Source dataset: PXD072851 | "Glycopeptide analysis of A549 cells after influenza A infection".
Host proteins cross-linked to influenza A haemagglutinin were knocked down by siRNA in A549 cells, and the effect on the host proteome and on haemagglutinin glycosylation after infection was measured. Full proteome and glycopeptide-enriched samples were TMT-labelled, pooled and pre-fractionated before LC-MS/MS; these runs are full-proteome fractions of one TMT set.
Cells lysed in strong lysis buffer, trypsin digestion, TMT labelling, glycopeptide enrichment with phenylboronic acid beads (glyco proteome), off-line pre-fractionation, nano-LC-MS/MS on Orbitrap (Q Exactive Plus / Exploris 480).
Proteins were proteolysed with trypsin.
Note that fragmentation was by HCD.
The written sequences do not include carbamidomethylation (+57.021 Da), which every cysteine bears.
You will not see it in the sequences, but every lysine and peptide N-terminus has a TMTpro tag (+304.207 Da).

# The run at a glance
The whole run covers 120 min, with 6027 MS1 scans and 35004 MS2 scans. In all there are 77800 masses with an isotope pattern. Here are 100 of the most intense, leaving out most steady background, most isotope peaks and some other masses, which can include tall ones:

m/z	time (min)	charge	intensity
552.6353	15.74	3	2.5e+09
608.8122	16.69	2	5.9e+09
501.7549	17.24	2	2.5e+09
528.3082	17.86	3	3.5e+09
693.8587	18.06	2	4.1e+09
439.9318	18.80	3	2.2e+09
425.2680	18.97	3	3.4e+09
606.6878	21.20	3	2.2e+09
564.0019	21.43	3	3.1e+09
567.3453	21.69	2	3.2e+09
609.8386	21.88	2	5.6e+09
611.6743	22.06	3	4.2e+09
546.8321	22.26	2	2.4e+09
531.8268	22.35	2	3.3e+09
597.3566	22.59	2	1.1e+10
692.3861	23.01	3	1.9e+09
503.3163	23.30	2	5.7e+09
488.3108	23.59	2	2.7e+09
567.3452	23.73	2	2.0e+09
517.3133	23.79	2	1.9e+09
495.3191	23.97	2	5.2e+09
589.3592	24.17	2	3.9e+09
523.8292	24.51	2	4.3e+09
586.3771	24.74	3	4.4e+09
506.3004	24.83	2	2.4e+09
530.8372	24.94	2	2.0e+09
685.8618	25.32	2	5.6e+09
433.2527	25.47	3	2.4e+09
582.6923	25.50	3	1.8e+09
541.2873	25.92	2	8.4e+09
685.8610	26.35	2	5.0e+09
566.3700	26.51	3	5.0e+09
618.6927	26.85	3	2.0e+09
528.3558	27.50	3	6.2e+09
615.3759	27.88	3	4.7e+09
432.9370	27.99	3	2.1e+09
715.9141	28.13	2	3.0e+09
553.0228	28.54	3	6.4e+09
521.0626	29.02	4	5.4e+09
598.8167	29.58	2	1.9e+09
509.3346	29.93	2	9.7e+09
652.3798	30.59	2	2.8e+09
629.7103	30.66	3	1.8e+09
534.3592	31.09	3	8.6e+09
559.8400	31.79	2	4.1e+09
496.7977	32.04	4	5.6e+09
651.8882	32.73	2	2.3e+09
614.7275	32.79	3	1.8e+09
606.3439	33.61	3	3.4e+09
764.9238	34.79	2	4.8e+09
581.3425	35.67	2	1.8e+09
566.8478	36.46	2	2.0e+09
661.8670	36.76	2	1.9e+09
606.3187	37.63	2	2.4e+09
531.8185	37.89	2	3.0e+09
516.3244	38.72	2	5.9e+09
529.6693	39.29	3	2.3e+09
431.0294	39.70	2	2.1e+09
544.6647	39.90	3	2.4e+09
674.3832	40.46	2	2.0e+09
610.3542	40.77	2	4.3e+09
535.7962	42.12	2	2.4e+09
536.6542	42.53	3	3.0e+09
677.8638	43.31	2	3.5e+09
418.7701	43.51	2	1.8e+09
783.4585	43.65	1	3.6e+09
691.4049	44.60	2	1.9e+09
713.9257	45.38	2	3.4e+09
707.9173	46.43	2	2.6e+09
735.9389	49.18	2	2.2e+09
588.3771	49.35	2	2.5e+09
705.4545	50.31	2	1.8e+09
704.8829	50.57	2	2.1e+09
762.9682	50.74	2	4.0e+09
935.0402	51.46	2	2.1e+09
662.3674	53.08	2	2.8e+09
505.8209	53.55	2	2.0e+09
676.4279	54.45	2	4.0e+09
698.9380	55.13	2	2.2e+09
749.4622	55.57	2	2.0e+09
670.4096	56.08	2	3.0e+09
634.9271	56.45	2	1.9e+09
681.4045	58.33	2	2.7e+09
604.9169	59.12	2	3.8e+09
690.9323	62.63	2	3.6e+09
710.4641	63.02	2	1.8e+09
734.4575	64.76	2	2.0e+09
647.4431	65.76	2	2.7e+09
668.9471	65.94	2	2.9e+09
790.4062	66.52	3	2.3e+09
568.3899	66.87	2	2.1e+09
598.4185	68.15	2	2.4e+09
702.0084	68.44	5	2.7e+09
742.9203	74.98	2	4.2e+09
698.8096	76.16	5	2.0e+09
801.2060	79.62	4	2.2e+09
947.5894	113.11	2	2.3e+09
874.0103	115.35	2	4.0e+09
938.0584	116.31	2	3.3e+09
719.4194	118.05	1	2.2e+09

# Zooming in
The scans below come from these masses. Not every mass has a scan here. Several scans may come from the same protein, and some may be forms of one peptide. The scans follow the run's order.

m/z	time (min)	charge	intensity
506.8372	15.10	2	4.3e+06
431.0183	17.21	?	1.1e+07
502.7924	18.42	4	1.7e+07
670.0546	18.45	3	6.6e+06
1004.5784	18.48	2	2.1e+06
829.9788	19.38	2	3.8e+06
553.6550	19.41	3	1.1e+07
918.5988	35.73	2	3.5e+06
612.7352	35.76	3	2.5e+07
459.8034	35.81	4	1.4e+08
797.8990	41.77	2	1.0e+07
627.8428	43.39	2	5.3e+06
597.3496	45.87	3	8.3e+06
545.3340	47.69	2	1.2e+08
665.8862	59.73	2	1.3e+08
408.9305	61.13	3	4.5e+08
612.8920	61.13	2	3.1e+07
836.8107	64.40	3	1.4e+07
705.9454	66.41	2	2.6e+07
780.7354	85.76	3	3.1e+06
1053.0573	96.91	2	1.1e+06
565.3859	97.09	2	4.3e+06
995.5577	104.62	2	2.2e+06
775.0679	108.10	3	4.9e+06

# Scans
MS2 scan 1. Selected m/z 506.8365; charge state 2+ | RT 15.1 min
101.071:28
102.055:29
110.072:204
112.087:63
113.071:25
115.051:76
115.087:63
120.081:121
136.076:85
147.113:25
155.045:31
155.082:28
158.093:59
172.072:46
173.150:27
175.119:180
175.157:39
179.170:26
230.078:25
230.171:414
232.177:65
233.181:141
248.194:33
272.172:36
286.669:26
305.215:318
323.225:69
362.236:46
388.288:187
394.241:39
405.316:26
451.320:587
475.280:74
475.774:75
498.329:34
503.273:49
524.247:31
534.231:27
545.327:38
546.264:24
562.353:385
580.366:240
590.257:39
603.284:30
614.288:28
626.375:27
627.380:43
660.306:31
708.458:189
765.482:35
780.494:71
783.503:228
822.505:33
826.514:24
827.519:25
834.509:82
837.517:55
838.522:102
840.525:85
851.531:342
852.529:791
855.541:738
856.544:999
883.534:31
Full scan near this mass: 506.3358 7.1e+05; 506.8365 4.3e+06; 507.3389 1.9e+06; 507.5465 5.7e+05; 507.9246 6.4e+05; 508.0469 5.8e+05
Ranked matches: none found

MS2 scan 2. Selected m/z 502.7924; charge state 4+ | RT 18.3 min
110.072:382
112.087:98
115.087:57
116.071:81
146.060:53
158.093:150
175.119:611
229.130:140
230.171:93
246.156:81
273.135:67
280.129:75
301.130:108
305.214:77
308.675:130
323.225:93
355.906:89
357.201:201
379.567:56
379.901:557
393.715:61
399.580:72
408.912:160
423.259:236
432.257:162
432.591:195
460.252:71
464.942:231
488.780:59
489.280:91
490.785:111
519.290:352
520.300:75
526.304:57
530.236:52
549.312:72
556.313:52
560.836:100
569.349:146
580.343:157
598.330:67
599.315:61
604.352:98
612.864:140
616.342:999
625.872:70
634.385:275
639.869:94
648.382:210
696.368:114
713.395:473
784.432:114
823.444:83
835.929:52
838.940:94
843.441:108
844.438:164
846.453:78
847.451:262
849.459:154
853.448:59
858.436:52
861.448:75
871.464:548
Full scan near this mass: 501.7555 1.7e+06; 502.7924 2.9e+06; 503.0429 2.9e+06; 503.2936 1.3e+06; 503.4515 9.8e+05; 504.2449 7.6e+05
Ranked matches:
1. KREDSAPPSSVAR - 0.99
Interpreted peaks: R-NH3 immonium (112.087), y1-NH3 (158.093), y1 (175.119), y2-NH3 (229.130), y2 (246.156), intact tag (305.214), y6++ (308.675), y7++ (357.201), b4+++ (379.901), b5+++ (408.912), y4 (432.257), b6+++ (432.591), b7+++ (464.942), y5 (519.290), b9+++ (526.304), b4-NH3++ (560.836), b4++ (569.349), y6-H2O (598.330), y6-NH3 (599.315), b5-NH3++ (604.352), b5++ (612.864), y6 (616.342), b6-NH3++ (639.869), b6++ (648.382), y7-NH3 (696.368), y7 (713.395), y8 (784.432), y9-H2O (853.448), y9 (871.464)

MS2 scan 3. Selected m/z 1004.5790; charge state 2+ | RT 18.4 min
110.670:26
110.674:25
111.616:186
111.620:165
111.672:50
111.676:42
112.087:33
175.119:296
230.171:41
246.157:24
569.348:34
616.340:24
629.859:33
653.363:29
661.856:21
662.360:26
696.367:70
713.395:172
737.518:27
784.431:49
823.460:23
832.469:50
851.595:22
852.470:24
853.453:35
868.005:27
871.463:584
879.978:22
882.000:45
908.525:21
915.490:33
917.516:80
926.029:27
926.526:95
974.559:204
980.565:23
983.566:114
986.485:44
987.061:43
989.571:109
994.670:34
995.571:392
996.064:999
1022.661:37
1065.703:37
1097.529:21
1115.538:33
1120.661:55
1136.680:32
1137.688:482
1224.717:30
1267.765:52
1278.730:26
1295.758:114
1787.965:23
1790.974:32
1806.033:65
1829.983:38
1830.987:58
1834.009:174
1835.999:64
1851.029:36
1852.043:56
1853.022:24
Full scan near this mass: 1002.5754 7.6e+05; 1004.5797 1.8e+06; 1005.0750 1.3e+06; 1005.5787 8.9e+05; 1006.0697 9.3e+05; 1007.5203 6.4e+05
The same neutral mass as scan 2, at another charge and at about the same time. Recurring here: that scan's y1, y2, y6, y7, y8 and y9.
Ranked matches:
1. KREDSAPPSSVAR - 0.99
Interpreted peaks: R-NH3 immonium (112.087), y1 (175.119), y2 (246.157), y6 (616.340), y7-NH3 (696.367), y7 (713.395), b1 (737.518), y8 (784.431), b10-H2O++ (823.460), b10++ (832.469), y9-H2O (853.453), y9 (871.463), b11++ (882.000), b12-H2O++ (908.525), b12++ (917.516), y10 (986.485), a3 (994.670), parent-H2O++ (995.571), parent-NH3++ (996.064), b3 (1022.661), y11-H2O (1097.529), y11 (1115.538), b4-NH3 (1120.661), b4 (1137.688), b5 (1224.717), a6 (1267.765), b6-NH3 (1278.730), b6 (1295.758)

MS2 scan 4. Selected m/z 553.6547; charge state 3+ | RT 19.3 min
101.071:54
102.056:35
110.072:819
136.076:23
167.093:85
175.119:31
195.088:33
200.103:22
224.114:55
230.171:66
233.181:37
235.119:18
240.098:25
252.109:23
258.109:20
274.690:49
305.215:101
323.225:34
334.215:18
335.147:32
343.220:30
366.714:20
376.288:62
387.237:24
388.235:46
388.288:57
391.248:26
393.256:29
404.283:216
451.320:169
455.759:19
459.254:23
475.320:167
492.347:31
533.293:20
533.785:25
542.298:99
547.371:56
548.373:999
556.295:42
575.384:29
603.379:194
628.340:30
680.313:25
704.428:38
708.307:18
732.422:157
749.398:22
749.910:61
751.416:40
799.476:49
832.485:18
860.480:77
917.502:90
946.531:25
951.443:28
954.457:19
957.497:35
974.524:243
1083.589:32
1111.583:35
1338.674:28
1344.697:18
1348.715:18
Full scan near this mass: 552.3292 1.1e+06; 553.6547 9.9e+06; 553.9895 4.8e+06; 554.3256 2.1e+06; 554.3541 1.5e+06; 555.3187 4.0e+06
Ranked matches:
1. VAQEQGGHPK - 0.99
Interpreted peaks: Q immonium (101.071), E immonium (102.056), H immonium (110.072), int. GH-CO (167.093), int. GH (195.088), int. AQ (200.103), int. HP (235.119), int. QE-H2O (240.098), int. GGH (252.109), int. QE (258.109), y2++ (274.690), intact tag (305.215), y3++ (343.220), a1 (376.288), b1 (404.283), y1 (451.320), y6-NH3++ (455.759), b2 (475.320), y2 (548.373), b8++ (556.295), a3 (575.384), b3 (603.379), y9++ (628.340), a4 (704.428), b4 (732.422), y5 (799.476), a5 (832.485), b5 (860.480), b6 (917.502), a7 (946.531), b7-NH3 (957.497), b7 (974.524), a8 (1083.589), b8 (1111.583)

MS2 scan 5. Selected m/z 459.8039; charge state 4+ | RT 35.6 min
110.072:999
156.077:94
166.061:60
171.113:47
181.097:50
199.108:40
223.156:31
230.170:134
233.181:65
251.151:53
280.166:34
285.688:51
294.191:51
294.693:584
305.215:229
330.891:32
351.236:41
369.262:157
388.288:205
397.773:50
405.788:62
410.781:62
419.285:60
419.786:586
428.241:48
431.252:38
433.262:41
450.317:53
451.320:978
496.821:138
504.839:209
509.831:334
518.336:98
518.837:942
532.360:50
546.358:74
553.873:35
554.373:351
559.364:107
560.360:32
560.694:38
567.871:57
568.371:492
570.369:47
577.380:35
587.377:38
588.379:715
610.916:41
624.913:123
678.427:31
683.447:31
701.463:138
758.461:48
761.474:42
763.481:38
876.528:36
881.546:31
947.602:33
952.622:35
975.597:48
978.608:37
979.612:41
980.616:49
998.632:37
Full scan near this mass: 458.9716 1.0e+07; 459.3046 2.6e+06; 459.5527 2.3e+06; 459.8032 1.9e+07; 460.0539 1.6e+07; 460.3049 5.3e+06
Ranked matches:
1. KTPTVIHK - 0.99
Interpreted peaks: H immonium (110.072), int. TP-CO (171.113), int. TP-H2O (181.097), int. TP (199.108), int. IH-CO (223.156), int. IH (251.151), y2++ (294.693), intact tag (305.215), y3++ (351.236), b1++ (369.262), b2-H2O++ (410.781), b2++ (419.786), y1 (451.320), b4-H2O++ (509.831), b4++ (518.837), b5-H2O++ (559.364), b5++ (568.371), y2-H2O (570.369), y2 (588.379), b6++ (624.913), y3 (701.463), y6-H2O (980.616), y6 (998.632)

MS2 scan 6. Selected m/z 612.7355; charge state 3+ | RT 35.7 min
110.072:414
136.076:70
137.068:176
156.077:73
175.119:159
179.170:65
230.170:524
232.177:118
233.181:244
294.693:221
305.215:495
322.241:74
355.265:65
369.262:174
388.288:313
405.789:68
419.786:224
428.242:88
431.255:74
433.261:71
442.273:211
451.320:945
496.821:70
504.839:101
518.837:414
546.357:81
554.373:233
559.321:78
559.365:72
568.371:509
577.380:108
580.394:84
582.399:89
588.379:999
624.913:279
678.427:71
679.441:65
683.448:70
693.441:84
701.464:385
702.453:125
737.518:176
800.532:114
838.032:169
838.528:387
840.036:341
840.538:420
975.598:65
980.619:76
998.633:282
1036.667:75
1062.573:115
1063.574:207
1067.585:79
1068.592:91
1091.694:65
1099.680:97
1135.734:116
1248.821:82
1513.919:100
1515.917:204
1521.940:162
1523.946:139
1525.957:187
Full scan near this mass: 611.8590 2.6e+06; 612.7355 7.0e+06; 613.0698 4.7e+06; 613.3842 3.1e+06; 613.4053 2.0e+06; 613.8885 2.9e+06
The same neutral mass as scan 5, at another charge and at about the same time. Shared peaks include that scan's b4++, b5++, b6++, y1, y2, y2++, y3 and y6.
Ranked matches:
1. KTPTVIHK - 0.99
Interpreted peaks: H immonium (110.072), y2++ (294.693), intact tag (305.215), b1++ (369.262), b2++ (419.786), y1 (451.320), b4++ (518.837), b5-H2O++ (559.365), b5++ (568.371), y2 (588.379), b6++ (624.913), b7++ (693.441), y3 (701.464), b1 (737.518), y4 (800.532), y6-H2O (980.619), y6 (998.633), b4 (1036.667), y7 (1099.680), b5 (1135.734), b6 (1248.821)

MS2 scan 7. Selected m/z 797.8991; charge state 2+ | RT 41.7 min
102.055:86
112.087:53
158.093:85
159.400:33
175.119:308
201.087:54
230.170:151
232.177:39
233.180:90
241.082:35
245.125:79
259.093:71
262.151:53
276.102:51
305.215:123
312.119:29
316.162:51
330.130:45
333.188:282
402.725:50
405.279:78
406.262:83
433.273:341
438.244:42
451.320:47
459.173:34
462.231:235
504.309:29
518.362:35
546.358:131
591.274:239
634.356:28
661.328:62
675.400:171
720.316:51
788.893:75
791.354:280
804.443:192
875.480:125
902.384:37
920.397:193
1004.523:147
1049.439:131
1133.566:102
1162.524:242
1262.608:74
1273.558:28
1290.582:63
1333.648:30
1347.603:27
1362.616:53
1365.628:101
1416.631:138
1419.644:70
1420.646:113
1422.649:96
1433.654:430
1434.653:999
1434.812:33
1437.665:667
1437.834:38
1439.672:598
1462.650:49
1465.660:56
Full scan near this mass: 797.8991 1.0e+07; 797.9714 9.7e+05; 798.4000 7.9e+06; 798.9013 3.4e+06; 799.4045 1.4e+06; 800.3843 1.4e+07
Ranked matches:
1. QLEEAEEEASR - 0.99
Interpreted peaks: E immonium (102.055), R-NH3 immonium (112.087), y1-NH3 (158.093), y1 (175.119), int. EA (201.087), int. EE-H2O (241.082), y2-NH3 (245.125), int. EE (259.093), y2 (262.151), intact tag (305.215), int. EEA-H2O (312.119), y3-NH3 (316.162), int. EEA (330.130), y3 (333.188), a1 (405.279), b1 (433.273), int. EEAE (459.173), y4 (462.231), a2 (518.362), b2 (546.358), y5 (591.274), b3 (675.400), y6 (720.316), parent-H2O++ (788.893), y7 (791.354), b4 (804.443), b5 (875.480), y8-H2O (902.384), y8 (920.397), b6 (1004.523), y9 (1049.439), b7 (1133.566), y10 (1162.524), b8 (1262.608), b9 (1333.648)

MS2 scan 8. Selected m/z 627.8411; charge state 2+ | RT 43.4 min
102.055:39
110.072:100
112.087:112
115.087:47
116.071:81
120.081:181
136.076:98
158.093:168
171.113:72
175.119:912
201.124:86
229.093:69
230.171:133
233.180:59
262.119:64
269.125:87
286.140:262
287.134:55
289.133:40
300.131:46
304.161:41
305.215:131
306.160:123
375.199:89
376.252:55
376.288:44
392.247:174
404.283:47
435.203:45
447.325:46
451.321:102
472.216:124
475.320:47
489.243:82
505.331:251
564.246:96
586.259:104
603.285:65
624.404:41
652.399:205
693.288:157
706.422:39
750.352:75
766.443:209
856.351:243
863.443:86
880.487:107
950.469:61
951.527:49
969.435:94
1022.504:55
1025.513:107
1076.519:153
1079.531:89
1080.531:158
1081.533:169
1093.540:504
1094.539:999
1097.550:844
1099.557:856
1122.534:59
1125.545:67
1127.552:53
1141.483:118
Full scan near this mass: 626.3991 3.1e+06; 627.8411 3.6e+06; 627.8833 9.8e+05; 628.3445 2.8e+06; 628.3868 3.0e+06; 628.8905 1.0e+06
Ranked matches:
1. SLFNNAER - 0.99
Interpreted peaks: E immonium (102.055), R-NH3 immonium (112.087), F immonium (120.081), y1-NH3 (158.093), y1 (175.119), y2-NH3 (287.134), int. NNA (300.131), y2 (304.161), intact tag (305.215), y3 (375.199), b1 (392.247), y4-NH3 (472.216), y4 (489.243), b2 (505.331), y5-NH3 (586.259), y5 (603.285), a3 (624.404), b3 (652.399), y6 (750.352), b4 (766.443), y7 (863.443), b5 (880.487), b6 (951.527)

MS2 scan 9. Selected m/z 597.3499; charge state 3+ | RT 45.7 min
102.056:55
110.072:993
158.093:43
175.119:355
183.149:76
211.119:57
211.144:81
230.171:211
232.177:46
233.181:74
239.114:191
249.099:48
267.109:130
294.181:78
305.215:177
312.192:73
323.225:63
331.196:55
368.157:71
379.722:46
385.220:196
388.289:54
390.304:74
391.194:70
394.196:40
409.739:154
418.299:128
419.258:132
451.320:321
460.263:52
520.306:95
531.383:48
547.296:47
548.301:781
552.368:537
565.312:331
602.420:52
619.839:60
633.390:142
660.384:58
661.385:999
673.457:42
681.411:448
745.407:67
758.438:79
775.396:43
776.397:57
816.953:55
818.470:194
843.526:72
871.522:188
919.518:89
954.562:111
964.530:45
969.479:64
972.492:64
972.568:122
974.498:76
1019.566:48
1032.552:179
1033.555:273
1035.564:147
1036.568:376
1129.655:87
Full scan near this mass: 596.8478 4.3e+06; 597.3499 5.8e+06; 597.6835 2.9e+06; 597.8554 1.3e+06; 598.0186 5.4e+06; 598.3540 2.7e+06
Ranked matches:
1. NELPLTHETK - 0.99
Interpreted peaks: E immonium (102.056), H immonium (110.072), int. LP-CO (183.149), int. TH-CO (211.119), int. LP (211.144), int. TH (239.114), int. HE-H2O (249.099), int. HE (267.109), int. PLT-H2O (294.181), intact tag (305.215), int. PLT (312.192), int. THE (368.157), y4++ (409.739), b1 (419.258), y1 (451.320), y5++ (460.263), a2 (520.306), b2 (548.301), y2 (552.368), b8++ (619.839), a3 (633.390), b3 (661.385), y3 (681.411), b4 (758.438), y4 (818.470), a5 (843.526), b5 (871.522), y5 (919.518), b6-H2O (954.562), b6 (972.568), y7 (1129.655)

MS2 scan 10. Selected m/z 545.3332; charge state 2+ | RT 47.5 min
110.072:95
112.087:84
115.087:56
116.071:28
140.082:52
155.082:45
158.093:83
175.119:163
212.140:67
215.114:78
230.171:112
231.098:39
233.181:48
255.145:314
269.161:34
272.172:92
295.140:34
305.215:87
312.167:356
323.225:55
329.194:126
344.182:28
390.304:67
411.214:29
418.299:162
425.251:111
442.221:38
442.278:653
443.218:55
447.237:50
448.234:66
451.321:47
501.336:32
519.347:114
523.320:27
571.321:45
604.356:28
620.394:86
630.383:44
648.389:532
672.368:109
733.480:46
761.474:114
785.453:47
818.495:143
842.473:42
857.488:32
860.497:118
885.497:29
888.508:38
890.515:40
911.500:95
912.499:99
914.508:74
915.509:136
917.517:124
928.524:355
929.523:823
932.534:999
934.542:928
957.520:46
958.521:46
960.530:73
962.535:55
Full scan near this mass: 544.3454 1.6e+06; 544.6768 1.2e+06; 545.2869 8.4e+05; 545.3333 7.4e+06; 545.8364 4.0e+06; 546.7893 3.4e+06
Ranked matches:
1. LTEIGPR - 0.99
Interpreted peaks: R-NH3 immonium (112.087), y1-NH3 (158.093), y1 (175.119), y2-NH3 (255.145), y2 (272.172), intact tag (305.215), y3-NH3 (312.167), y3 (329.194), int. TEI (344.182), a1 (390.304), b1 (418.299), y4-NH3 (425.251), y4 (442.278), b2-H2O (501.336), b2 (519.347), y5 (571.321), a3 (620.394), b3-H2O (630.383), b3 (648.389), y6 (672.368), a4 (733.480), b4 (761.474), b5 (818.495)

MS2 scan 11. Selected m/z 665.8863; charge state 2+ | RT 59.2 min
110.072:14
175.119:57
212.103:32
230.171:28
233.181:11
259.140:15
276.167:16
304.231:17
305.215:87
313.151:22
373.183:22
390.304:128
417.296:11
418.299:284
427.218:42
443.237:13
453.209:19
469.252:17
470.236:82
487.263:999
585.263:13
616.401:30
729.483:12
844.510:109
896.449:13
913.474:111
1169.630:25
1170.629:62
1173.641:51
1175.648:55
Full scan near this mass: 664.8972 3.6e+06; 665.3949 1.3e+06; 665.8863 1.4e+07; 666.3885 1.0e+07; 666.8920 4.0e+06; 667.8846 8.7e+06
Ranked matches:
1. LPTIDPNTR - 0.99
Interpreted peaks: y1 (175.119), int. PN (212.103), y2-NH3 (259.140), y2 (276.167), intact tag (305.215), int. PNT (313.151), y3-NH3 (373.183), a1 (390.304), b1 (418.299), int. PTID (427.218), y4-H2O (469.252), y4-NH3 (470.236), y4 (487.263), y5-NH3 (585.263), b3 (616.401), b4 (729.483), b5 (844.510), y8-NH3 (896.449), y8 (913.474)

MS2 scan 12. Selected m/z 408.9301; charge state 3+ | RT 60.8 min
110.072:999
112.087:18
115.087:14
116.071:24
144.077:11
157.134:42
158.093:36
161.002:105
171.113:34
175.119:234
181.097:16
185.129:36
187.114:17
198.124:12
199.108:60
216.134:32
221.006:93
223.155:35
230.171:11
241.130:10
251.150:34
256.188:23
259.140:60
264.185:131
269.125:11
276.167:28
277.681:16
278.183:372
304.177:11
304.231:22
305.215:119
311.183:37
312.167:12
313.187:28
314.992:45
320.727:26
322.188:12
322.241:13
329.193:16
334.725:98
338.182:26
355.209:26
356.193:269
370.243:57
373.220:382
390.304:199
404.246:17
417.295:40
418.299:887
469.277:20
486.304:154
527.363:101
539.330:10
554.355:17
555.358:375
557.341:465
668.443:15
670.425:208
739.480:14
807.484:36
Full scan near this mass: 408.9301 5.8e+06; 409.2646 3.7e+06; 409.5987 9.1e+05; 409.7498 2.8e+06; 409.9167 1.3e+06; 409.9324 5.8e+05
Ranked matches:
1. LHLAIPTR - 0.99
Interpreted peaks: H immonium (110.072), R-NH3 immonium (112.087), int. LA-CO (157.134), y1-NH3 (158.093), int. PT-CO (171.113), y1 (175.119), int. PT-H2O (181.097), int. LA (185.129), y3++ (187.114), int. PT (199.108), int. HL-CO (223.155), int. HL (251.150), y2-NH3 (259.140), y2 (276.167), b2++ (278.183), intact tag (305.215), int. HLA (322.188), b3++ (334.725), y3-H2O (355.209), y3-NH3 (356.193), b4++ (370.243), y3 (373.220), a1 (390.304), y7++ (404.246), b1 (418.299), y4-NH3 (469.277), y4 (486.304), a2 (527.363), y5-H2O (539.330), b2 (555.358), y5 (557.341), b3 (668.443), y6 (670.425), b4 (739.480), y7 (807.484)

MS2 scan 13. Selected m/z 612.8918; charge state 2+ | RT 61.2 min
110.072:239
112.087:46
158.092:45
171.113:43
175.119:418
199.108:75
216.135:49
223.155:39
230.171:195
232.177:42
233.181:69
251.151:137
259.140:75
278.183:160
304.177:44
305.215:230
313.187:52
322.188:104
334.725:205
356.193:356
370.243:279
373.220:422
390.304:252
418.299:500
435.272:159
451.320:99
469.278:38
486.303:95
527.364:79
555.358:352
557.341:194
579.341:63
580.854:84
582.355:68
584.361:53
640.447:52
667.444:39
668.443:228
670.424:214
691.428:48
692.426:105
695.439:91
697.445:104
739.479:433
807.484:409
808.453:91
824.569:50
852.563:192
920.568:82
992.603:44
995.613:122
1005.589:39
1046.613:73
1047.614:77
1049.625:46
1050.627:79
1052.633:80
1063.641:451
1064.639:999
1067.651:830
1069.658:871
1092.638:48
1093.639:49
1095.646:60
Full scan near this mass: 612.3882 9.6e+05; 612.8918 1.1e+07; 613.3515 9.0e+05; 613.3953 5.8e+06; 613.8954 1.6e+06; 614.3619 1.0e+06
Same neutral mass as scan 12, at another charge and at about the same time. Shared peaks include that scan's b4, b4++, y1, y3, y4, y5, y6 and y7.
Ranked matches:
1. LHLAIPTR - 0.99
Interpreted peaks: H immonium (110.072), R-NH3 immonium (112.087), y1-NH3 (158.092), int. PT-CO (171.113), y1 (175.119), int. PT (199.108), int. HL-CO (223.155), int. HL (251.151), y2-NH3 (259.140), intact tag (305.215), int. HLA (322.188), y3-NH3 (356.193), b4++ (370.243), y3 (373.220), a1 (390.304), b1 (418.299), int. HLAI (435.272), y4-NH3 (469.278), y4 (486.303), a2 (527.364), b2 (555.358), y5 (557.341), a3 (640.447), b3 (668.443), y6 (670.424), b4 (739.479), y7 (807.484), a5 (824.569), b5 (852.563)

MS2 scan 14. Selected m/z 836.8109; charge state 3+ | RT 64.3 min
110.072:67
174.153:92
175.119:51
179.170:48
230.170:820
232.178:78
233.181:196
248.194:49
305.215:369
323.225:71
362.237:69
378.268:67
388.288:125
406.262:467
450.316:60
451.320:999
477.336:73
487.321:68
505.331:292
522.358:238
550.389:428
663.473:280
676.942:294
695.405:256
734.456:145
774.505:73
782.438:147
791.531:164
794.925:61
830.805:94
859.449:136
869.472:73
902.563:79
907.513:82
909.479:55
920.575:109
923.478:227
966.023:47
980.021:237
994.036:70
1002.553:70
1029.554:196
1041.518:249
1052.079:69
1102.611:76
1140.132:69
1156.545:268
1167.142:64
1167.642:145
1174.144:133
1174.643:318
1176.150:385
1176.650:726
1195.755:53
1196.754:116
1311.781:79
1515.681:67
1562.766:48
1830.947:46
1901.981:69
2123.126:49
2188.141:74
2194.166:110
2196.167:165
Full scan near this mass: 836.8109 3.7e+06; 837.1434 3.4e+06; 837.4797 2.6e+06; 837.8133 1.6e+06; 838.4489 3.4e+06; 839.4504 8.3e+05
Ranked matches:
1. TVW[Trp->Kynurenin]SSGDDKEQLVK - 0.90
Interpreted peaks: intact tag (305.215), a1 (378.268), b1 (406.262), y1 (451.320), a2 (477.336), b2-H2O (487.321), b2 (505.331), y2 (550.389), y3 (663.473), y6++ (676.942), b3 (695.405), y7++ (734.456), y4-NH3 (774.505), b4 (782.438), y4 (791.531), b9++ (794.925), parent-H2O+++ (830.805), b10++ (859.449), b5 (869.472), y5-H2O (902.563), y11++ (907.513), y5 (920.575), b11++ (923.478), b12++ (980.021), y12-NH3++ (994.036), y12++ (1002.553), b13++ (1029.554), b7 (1041.518), y13++ (1052.079), b8 (1156.545)

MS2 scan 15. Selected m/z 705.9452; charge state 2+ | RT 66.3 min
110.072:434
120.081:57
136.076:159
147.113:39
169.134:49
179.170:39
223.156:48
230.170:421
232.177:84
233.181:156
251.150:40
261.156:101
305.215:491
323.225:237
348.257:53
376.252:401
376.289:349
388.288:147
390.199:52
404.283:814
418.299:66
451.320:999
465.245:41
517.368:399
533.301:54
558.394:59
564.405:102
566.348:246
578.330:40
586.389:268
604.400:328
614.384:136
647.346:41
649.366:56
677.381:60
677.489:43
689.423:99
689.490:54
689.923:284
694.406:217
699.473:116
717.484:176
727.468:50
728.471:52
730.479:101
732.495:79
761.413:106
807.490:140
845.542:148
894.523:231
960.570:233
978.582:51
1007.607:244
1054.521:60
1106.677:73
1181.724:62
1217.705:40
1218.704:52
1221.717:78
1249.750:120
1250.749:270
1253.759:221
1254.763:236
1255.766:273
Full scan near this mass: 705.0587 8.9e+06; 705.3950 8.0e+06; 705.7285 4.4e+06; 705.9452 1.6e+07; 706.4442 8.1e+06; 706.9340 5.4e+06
Ranked matches:
1. VLSLQDK - 0.99
Interpreted peaks: intact tag (305.215), a1 (376.289), b1 (404.283), y1 (451.320), b2 (517.368), y2 (566.348), b3-H2O (586.389), b3 (604.400), y3-NH3 (677.381), a4 (689.490), y3 (694.406), b4-H2O (699.473), b4 (717.484), y4 (807.490), b5 (845.542), y5 (894.523), b6 (960.570), y6 (1007.607)

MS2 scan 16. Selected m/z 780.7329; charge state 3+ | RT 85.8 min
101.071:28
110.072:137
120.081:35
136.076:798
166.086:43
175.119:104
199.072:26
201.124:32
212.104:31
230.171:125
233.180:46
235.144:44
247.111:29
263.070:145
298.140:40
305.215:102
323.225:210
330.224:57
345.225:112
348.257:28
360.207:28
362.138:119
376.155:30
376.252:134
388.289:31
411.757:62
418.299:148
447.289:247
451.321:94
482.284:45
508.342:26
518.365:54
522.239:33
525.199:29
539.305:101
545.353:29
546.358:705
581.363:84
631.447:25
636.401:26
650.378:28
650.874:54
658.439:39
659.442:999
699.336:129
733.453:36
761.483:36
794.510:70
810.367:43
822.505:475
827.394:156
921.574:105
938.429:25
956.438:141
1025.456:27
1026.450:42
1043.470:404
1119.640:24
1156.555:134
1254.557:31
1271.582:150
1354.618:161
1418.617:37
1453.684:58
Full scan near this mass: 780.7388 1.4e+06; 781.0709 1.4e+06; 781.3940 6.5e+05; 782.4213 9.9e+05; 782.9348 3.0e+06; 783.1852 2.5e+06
Ranked matches:
1. AAVLYVM[Oxidation]DLSEQCGHGLR with an M+1 precursor - 0.99
Interpreted peaks: Q immonium (101.071), H immonium (110.072), Y immonium (136.076), y1 (175.119), int. LS (201.124), int. VM[Oxidation] (247.111), int. M[Oxidation]D (263.070), intact tag (305.215), y3 (345.225), a1 (348.257), int. VM[Oxidation]D (362.138), int. M[Oxidation]DL (376.155), b1 (376.252), b2 (447.289), y4 (482.284), a3 (518.365), y9++ (522.239), int. YVM[Oxidation]D (525.199), y5 (539.305), b3 (546.358), a4 (631.447), b4 (659.442), y6 (699.336), a5 (794.510), y7-NH3 (810.367), b5 (822.505), y7 (827.394), b6 (921.574), y8-H2O (938.429), y8 (956.438), y9-H2O (1025.456), y9-NH3 (1026.450), y9 (1043.470), b8-CH4SO (1119.640), y10 (1156.555), y11-NH3 (1254.557), y11 (1271.582), y12-CH4SO (1354.618), y12 (1418.617), y13-CH4SO (1453.684)

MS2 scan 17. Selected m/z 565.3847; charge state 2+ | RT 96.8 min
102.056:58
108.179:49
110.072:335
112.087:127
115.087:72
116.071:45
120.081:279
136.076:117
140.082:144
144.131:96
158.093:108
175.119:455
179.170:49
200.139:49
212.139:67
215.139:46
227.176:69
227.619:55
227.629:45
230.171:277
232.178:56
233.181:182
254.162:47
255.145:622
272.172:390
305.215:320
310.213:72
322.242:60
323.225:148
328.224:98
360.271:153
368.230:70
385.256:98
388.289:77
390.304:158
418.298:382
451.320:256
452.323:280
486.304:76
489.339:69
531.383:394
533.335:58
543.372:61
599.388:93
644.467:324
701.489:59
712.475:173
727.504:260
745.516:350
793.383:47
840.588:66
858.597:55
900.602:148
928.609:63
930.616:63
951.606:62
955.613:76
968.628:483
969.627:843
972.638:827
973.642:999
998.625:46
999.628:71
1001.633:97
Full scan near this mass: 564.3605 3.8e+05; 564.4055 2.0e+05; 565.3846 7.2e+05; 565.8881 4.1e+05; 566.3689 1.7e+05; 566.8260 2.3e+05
Ranked matches:
1. LLLTLPR - 0.99
Interpreted peaks: R-NH3 immonium (112.087), y1-NH3 (158.093), y1 (175.119), y2-H2O (254.162), y2-NH3 (255.145), y2 (272.172), intact tag (305.215), int. LLT-H2O (310.213), int. LLT (328.224), y3-NH3 (368.230), y3 (385.256), a1 (390.304), b1 (418.298), y4 (486.304), b2 (531.383), y5 (599.388), b3 (644.467), y6 (712.475), b4-H2O (727.504), b4 (745.516), b5-H2O (840.588), b5 (858.597)

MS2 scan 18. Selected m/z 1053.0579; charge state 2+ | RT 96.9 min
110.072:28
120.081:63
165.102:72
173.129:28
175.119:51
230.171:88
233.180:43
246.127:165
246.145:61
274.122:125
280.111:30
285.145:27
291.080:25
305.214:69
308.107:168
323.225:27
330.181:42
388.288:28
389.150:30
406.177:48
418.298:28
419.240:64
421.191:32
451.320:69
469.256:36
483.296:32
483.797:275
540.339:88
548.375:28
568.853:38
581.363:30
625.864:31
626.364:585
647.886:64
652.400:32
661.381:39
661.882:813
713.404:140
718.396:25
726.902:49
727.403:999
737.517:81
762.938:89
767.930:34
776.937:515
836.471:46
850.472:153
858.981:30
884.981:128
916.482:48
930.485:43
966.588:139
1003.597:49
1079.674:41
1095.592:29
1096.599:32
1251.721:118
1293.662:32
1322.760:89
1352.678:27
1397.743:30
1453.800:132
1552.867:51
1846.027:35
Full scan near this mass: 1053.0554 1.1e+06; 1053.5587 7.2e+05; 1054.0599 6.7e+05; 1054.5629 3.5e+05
Ranked matches:
1. KNDIGDAMVFCLN - 0.99
Interpreted peaks: F immonium (120.081), int. CL-CO (246.127), y2 (246.145), int. CL (274.122), int. FC-CO (280.111), intact tag (305.214), int. FC (308.107), y3-NH3 (389.150), y3 (406.177), int. FCL (421.191), b6++ (626.364), b7++ (661.882), b8-H2O++ (718.396), b8++ (727.403), b1 (737.517), b9-H2O++ (767.930), b9++ (776.937), b10++ (850.472), b11++ (930.485), b3 (966.588), b4 (1079.674), b6 (1251.721), b7 (1322.760), b8 (1453.800), b9 (1552.867)

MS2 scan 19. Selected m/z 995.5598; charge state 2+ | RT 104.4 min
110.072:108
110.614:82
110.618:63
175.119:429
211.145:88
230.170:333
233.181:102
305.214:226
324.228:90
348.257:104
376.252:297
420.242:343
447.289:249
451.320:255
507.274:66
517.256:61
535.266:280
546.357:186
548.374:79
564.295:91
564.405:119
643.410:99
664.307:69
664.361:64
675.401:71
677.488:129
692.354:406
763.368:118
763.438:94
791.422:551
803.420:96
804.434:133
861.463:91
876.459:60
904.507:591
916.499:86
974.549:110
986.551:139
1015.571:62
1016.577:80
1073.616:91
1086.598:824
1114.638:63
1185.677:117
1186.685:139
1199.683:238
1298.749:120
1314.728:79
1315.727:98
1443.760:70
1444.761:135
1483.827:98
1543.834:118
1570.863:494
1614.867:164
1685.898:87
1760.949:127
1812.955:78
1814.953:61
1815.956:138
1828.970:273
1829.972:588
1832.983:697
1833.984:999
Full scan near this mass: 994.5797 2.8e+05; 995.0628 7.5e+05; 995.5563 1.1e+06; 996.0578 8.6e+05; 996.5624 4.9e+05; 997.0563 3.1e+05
Ranked matches:
1. DSGQVIPLIVESCIR - 0.90
Interpreted peaks: y1 (175.119), int. IP (211.145), intact tag (305.214), int. IPL (324.228), b1 (420.242), b2 (507.274), y4-H2O (517.256), y4 (535.266), b3 (564.295), y5 (664.307), a4 (664.361), b4 (692.354), b5 (791.422), y7 (876.459), b6 (904.507), parent-H2O++ (986.551), y9 (1086.598), b8 (1114.638), y10 (1199.683), y11 (1298.749), y13 (1483.827), y14 (1570.863)

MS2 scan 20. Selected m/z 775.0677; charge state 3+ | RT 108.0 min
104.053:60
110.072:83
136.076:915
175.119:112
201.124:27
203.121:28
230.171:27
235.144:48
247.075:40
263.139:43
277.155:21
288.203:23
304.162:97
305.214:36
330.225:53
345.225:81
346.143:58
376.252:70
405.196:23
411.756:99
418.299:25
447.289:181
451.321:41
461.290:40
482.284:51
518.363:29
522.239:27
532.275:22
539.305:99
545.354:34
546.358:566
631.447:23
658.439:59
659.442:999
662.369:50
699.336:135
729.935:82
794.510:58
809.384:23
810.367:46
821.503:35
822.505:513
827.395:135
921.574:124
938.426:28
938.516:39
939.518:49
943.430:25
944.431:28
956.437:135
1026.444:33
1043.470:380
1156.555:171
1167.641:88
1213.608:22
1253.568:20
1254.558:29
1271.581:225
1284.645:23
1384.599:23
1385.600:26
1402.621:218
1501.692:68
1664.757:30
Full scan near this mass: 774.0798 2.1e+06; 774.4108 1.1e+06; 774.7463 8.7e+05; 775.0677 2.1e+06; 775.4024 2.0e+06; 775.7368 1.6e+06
Ranked matches:
1. AAVLYVMDLSEQCGHGLR - 0.99
Interpreted peaks: M immonium (104.053), H immonium (110.072), Y immonium (136.076), y1 (175.119), int. LS (201.124), int. YV-CO (235.144), int. MD (247.075), int. YV (263.139), int. LY (277.155), y2 (288.203), intact tag (305.214), y3 (345.225), int. VMD (346.143), b1 (376.252), b2 (447.289), y4 (482.284), a3 (518.363), y9++ (522.239), y5 (539.305), b3 (546.358), a4 (631.447), b4 (659.442), y6 (699.336), a5 (794.510), y7-NH3 (810.367), b5 (822.505), y7 (827.395), b6 (921.574), y8-H2O (938.426), y8 (956.437), y9-NH3 (1026.444), y9 (1043.470), y10 (1156.555), b8 (1167.641), y11-H2O (1253.568), y11-NH3 (1254.558), y11 (1271.581), y12-H2O (1384.599), y12-NH3 (1385.600), y12 (1402.621), y13 (1501.692), y14 (1664.757)

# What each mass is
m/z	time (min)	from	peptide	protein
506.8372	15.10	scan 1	unlabelled	-
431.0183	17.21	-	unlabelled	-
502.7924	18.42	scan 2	KREDSAPPSSVAR	GTPBP4
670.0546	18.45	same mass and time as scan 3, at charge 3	KREDSAPPSSVAR	GTPBP4
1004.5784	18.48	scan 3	KREDSAPPSSVAR	GTPBP4
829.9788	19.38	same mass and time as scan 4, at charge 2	VAQEQGGHPK	MYH14
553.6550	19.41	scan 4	VAQEQGGHPK	MYH14
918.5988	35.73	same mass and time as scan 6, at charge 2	KTPTVIHK	GTPBP4
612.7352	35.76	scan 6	KTPTVIHK	GTPBP4
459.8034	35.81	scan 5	KTPTVIHK	GTPBP4
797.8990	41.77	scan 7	QLEEAEEEASR	MYH14
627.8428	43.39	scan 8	SLFNNAER	XPO7
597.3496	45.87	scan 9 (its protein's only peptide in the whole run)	NELPLTHETK	MALT1 (rests on one peptide)
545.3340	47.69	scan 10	LTEIGPR	PPAN
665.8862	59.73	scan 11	LPTIDPNTR	GTPBP4
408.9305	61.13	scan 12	LHLAIPTR	GTPBP4
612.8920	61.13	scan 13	LHLAIPTR	GTPBP4
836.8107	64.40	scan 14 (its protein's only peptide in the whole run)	TVW[Trp->Kynurenin]SSGDDKEQLVK	SPINT2 (rests on one peptide)
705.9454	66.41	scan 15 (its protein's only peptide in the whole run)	VLSLQDK	GPR174 (or a close relative) (rests on one peptide)
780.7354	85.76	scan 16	AAVLYVM[Oxidation]DLSEQCGHGLR with an M+1 precursor	GTPBP4
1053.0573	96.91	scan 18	KNDIGDAMVFCLN	U2SURP
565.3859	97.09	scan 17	LLLTLPR	SRGAP1 (or a close relative)
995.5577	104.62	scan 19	DSGQVIPLIVESCIR	SRGAP1
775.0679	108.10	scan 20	AAVLYVMDLSEQCGHGLR	GTPBP4

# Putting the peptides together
- Scans 2, 3, 5, 6, 11, 12, 13, 16 and 20: 5 peptides of GTP-binding protein 4 (GTPBP4, Q9BZE4). These scans cover residues 29-36, 161-169, 249-266, 360-367 and 554-566 of its 634 residues.
- Scans 4 and 7: 2 peptides of Myosin-14 (MYH14, Q7Z406). These scans cover residues 572-581 and 1902-1912 of its 1995 residues.
- Scans 17 and 19: 2 peptides of SLIT-ROBO Rho GTPase-activating protein 1 (SRGAP1, Q7Z6B7). These scans cover residues 514-528 and 619-625 of its 1085 residues. 1 of the peptides could also come from a close relative.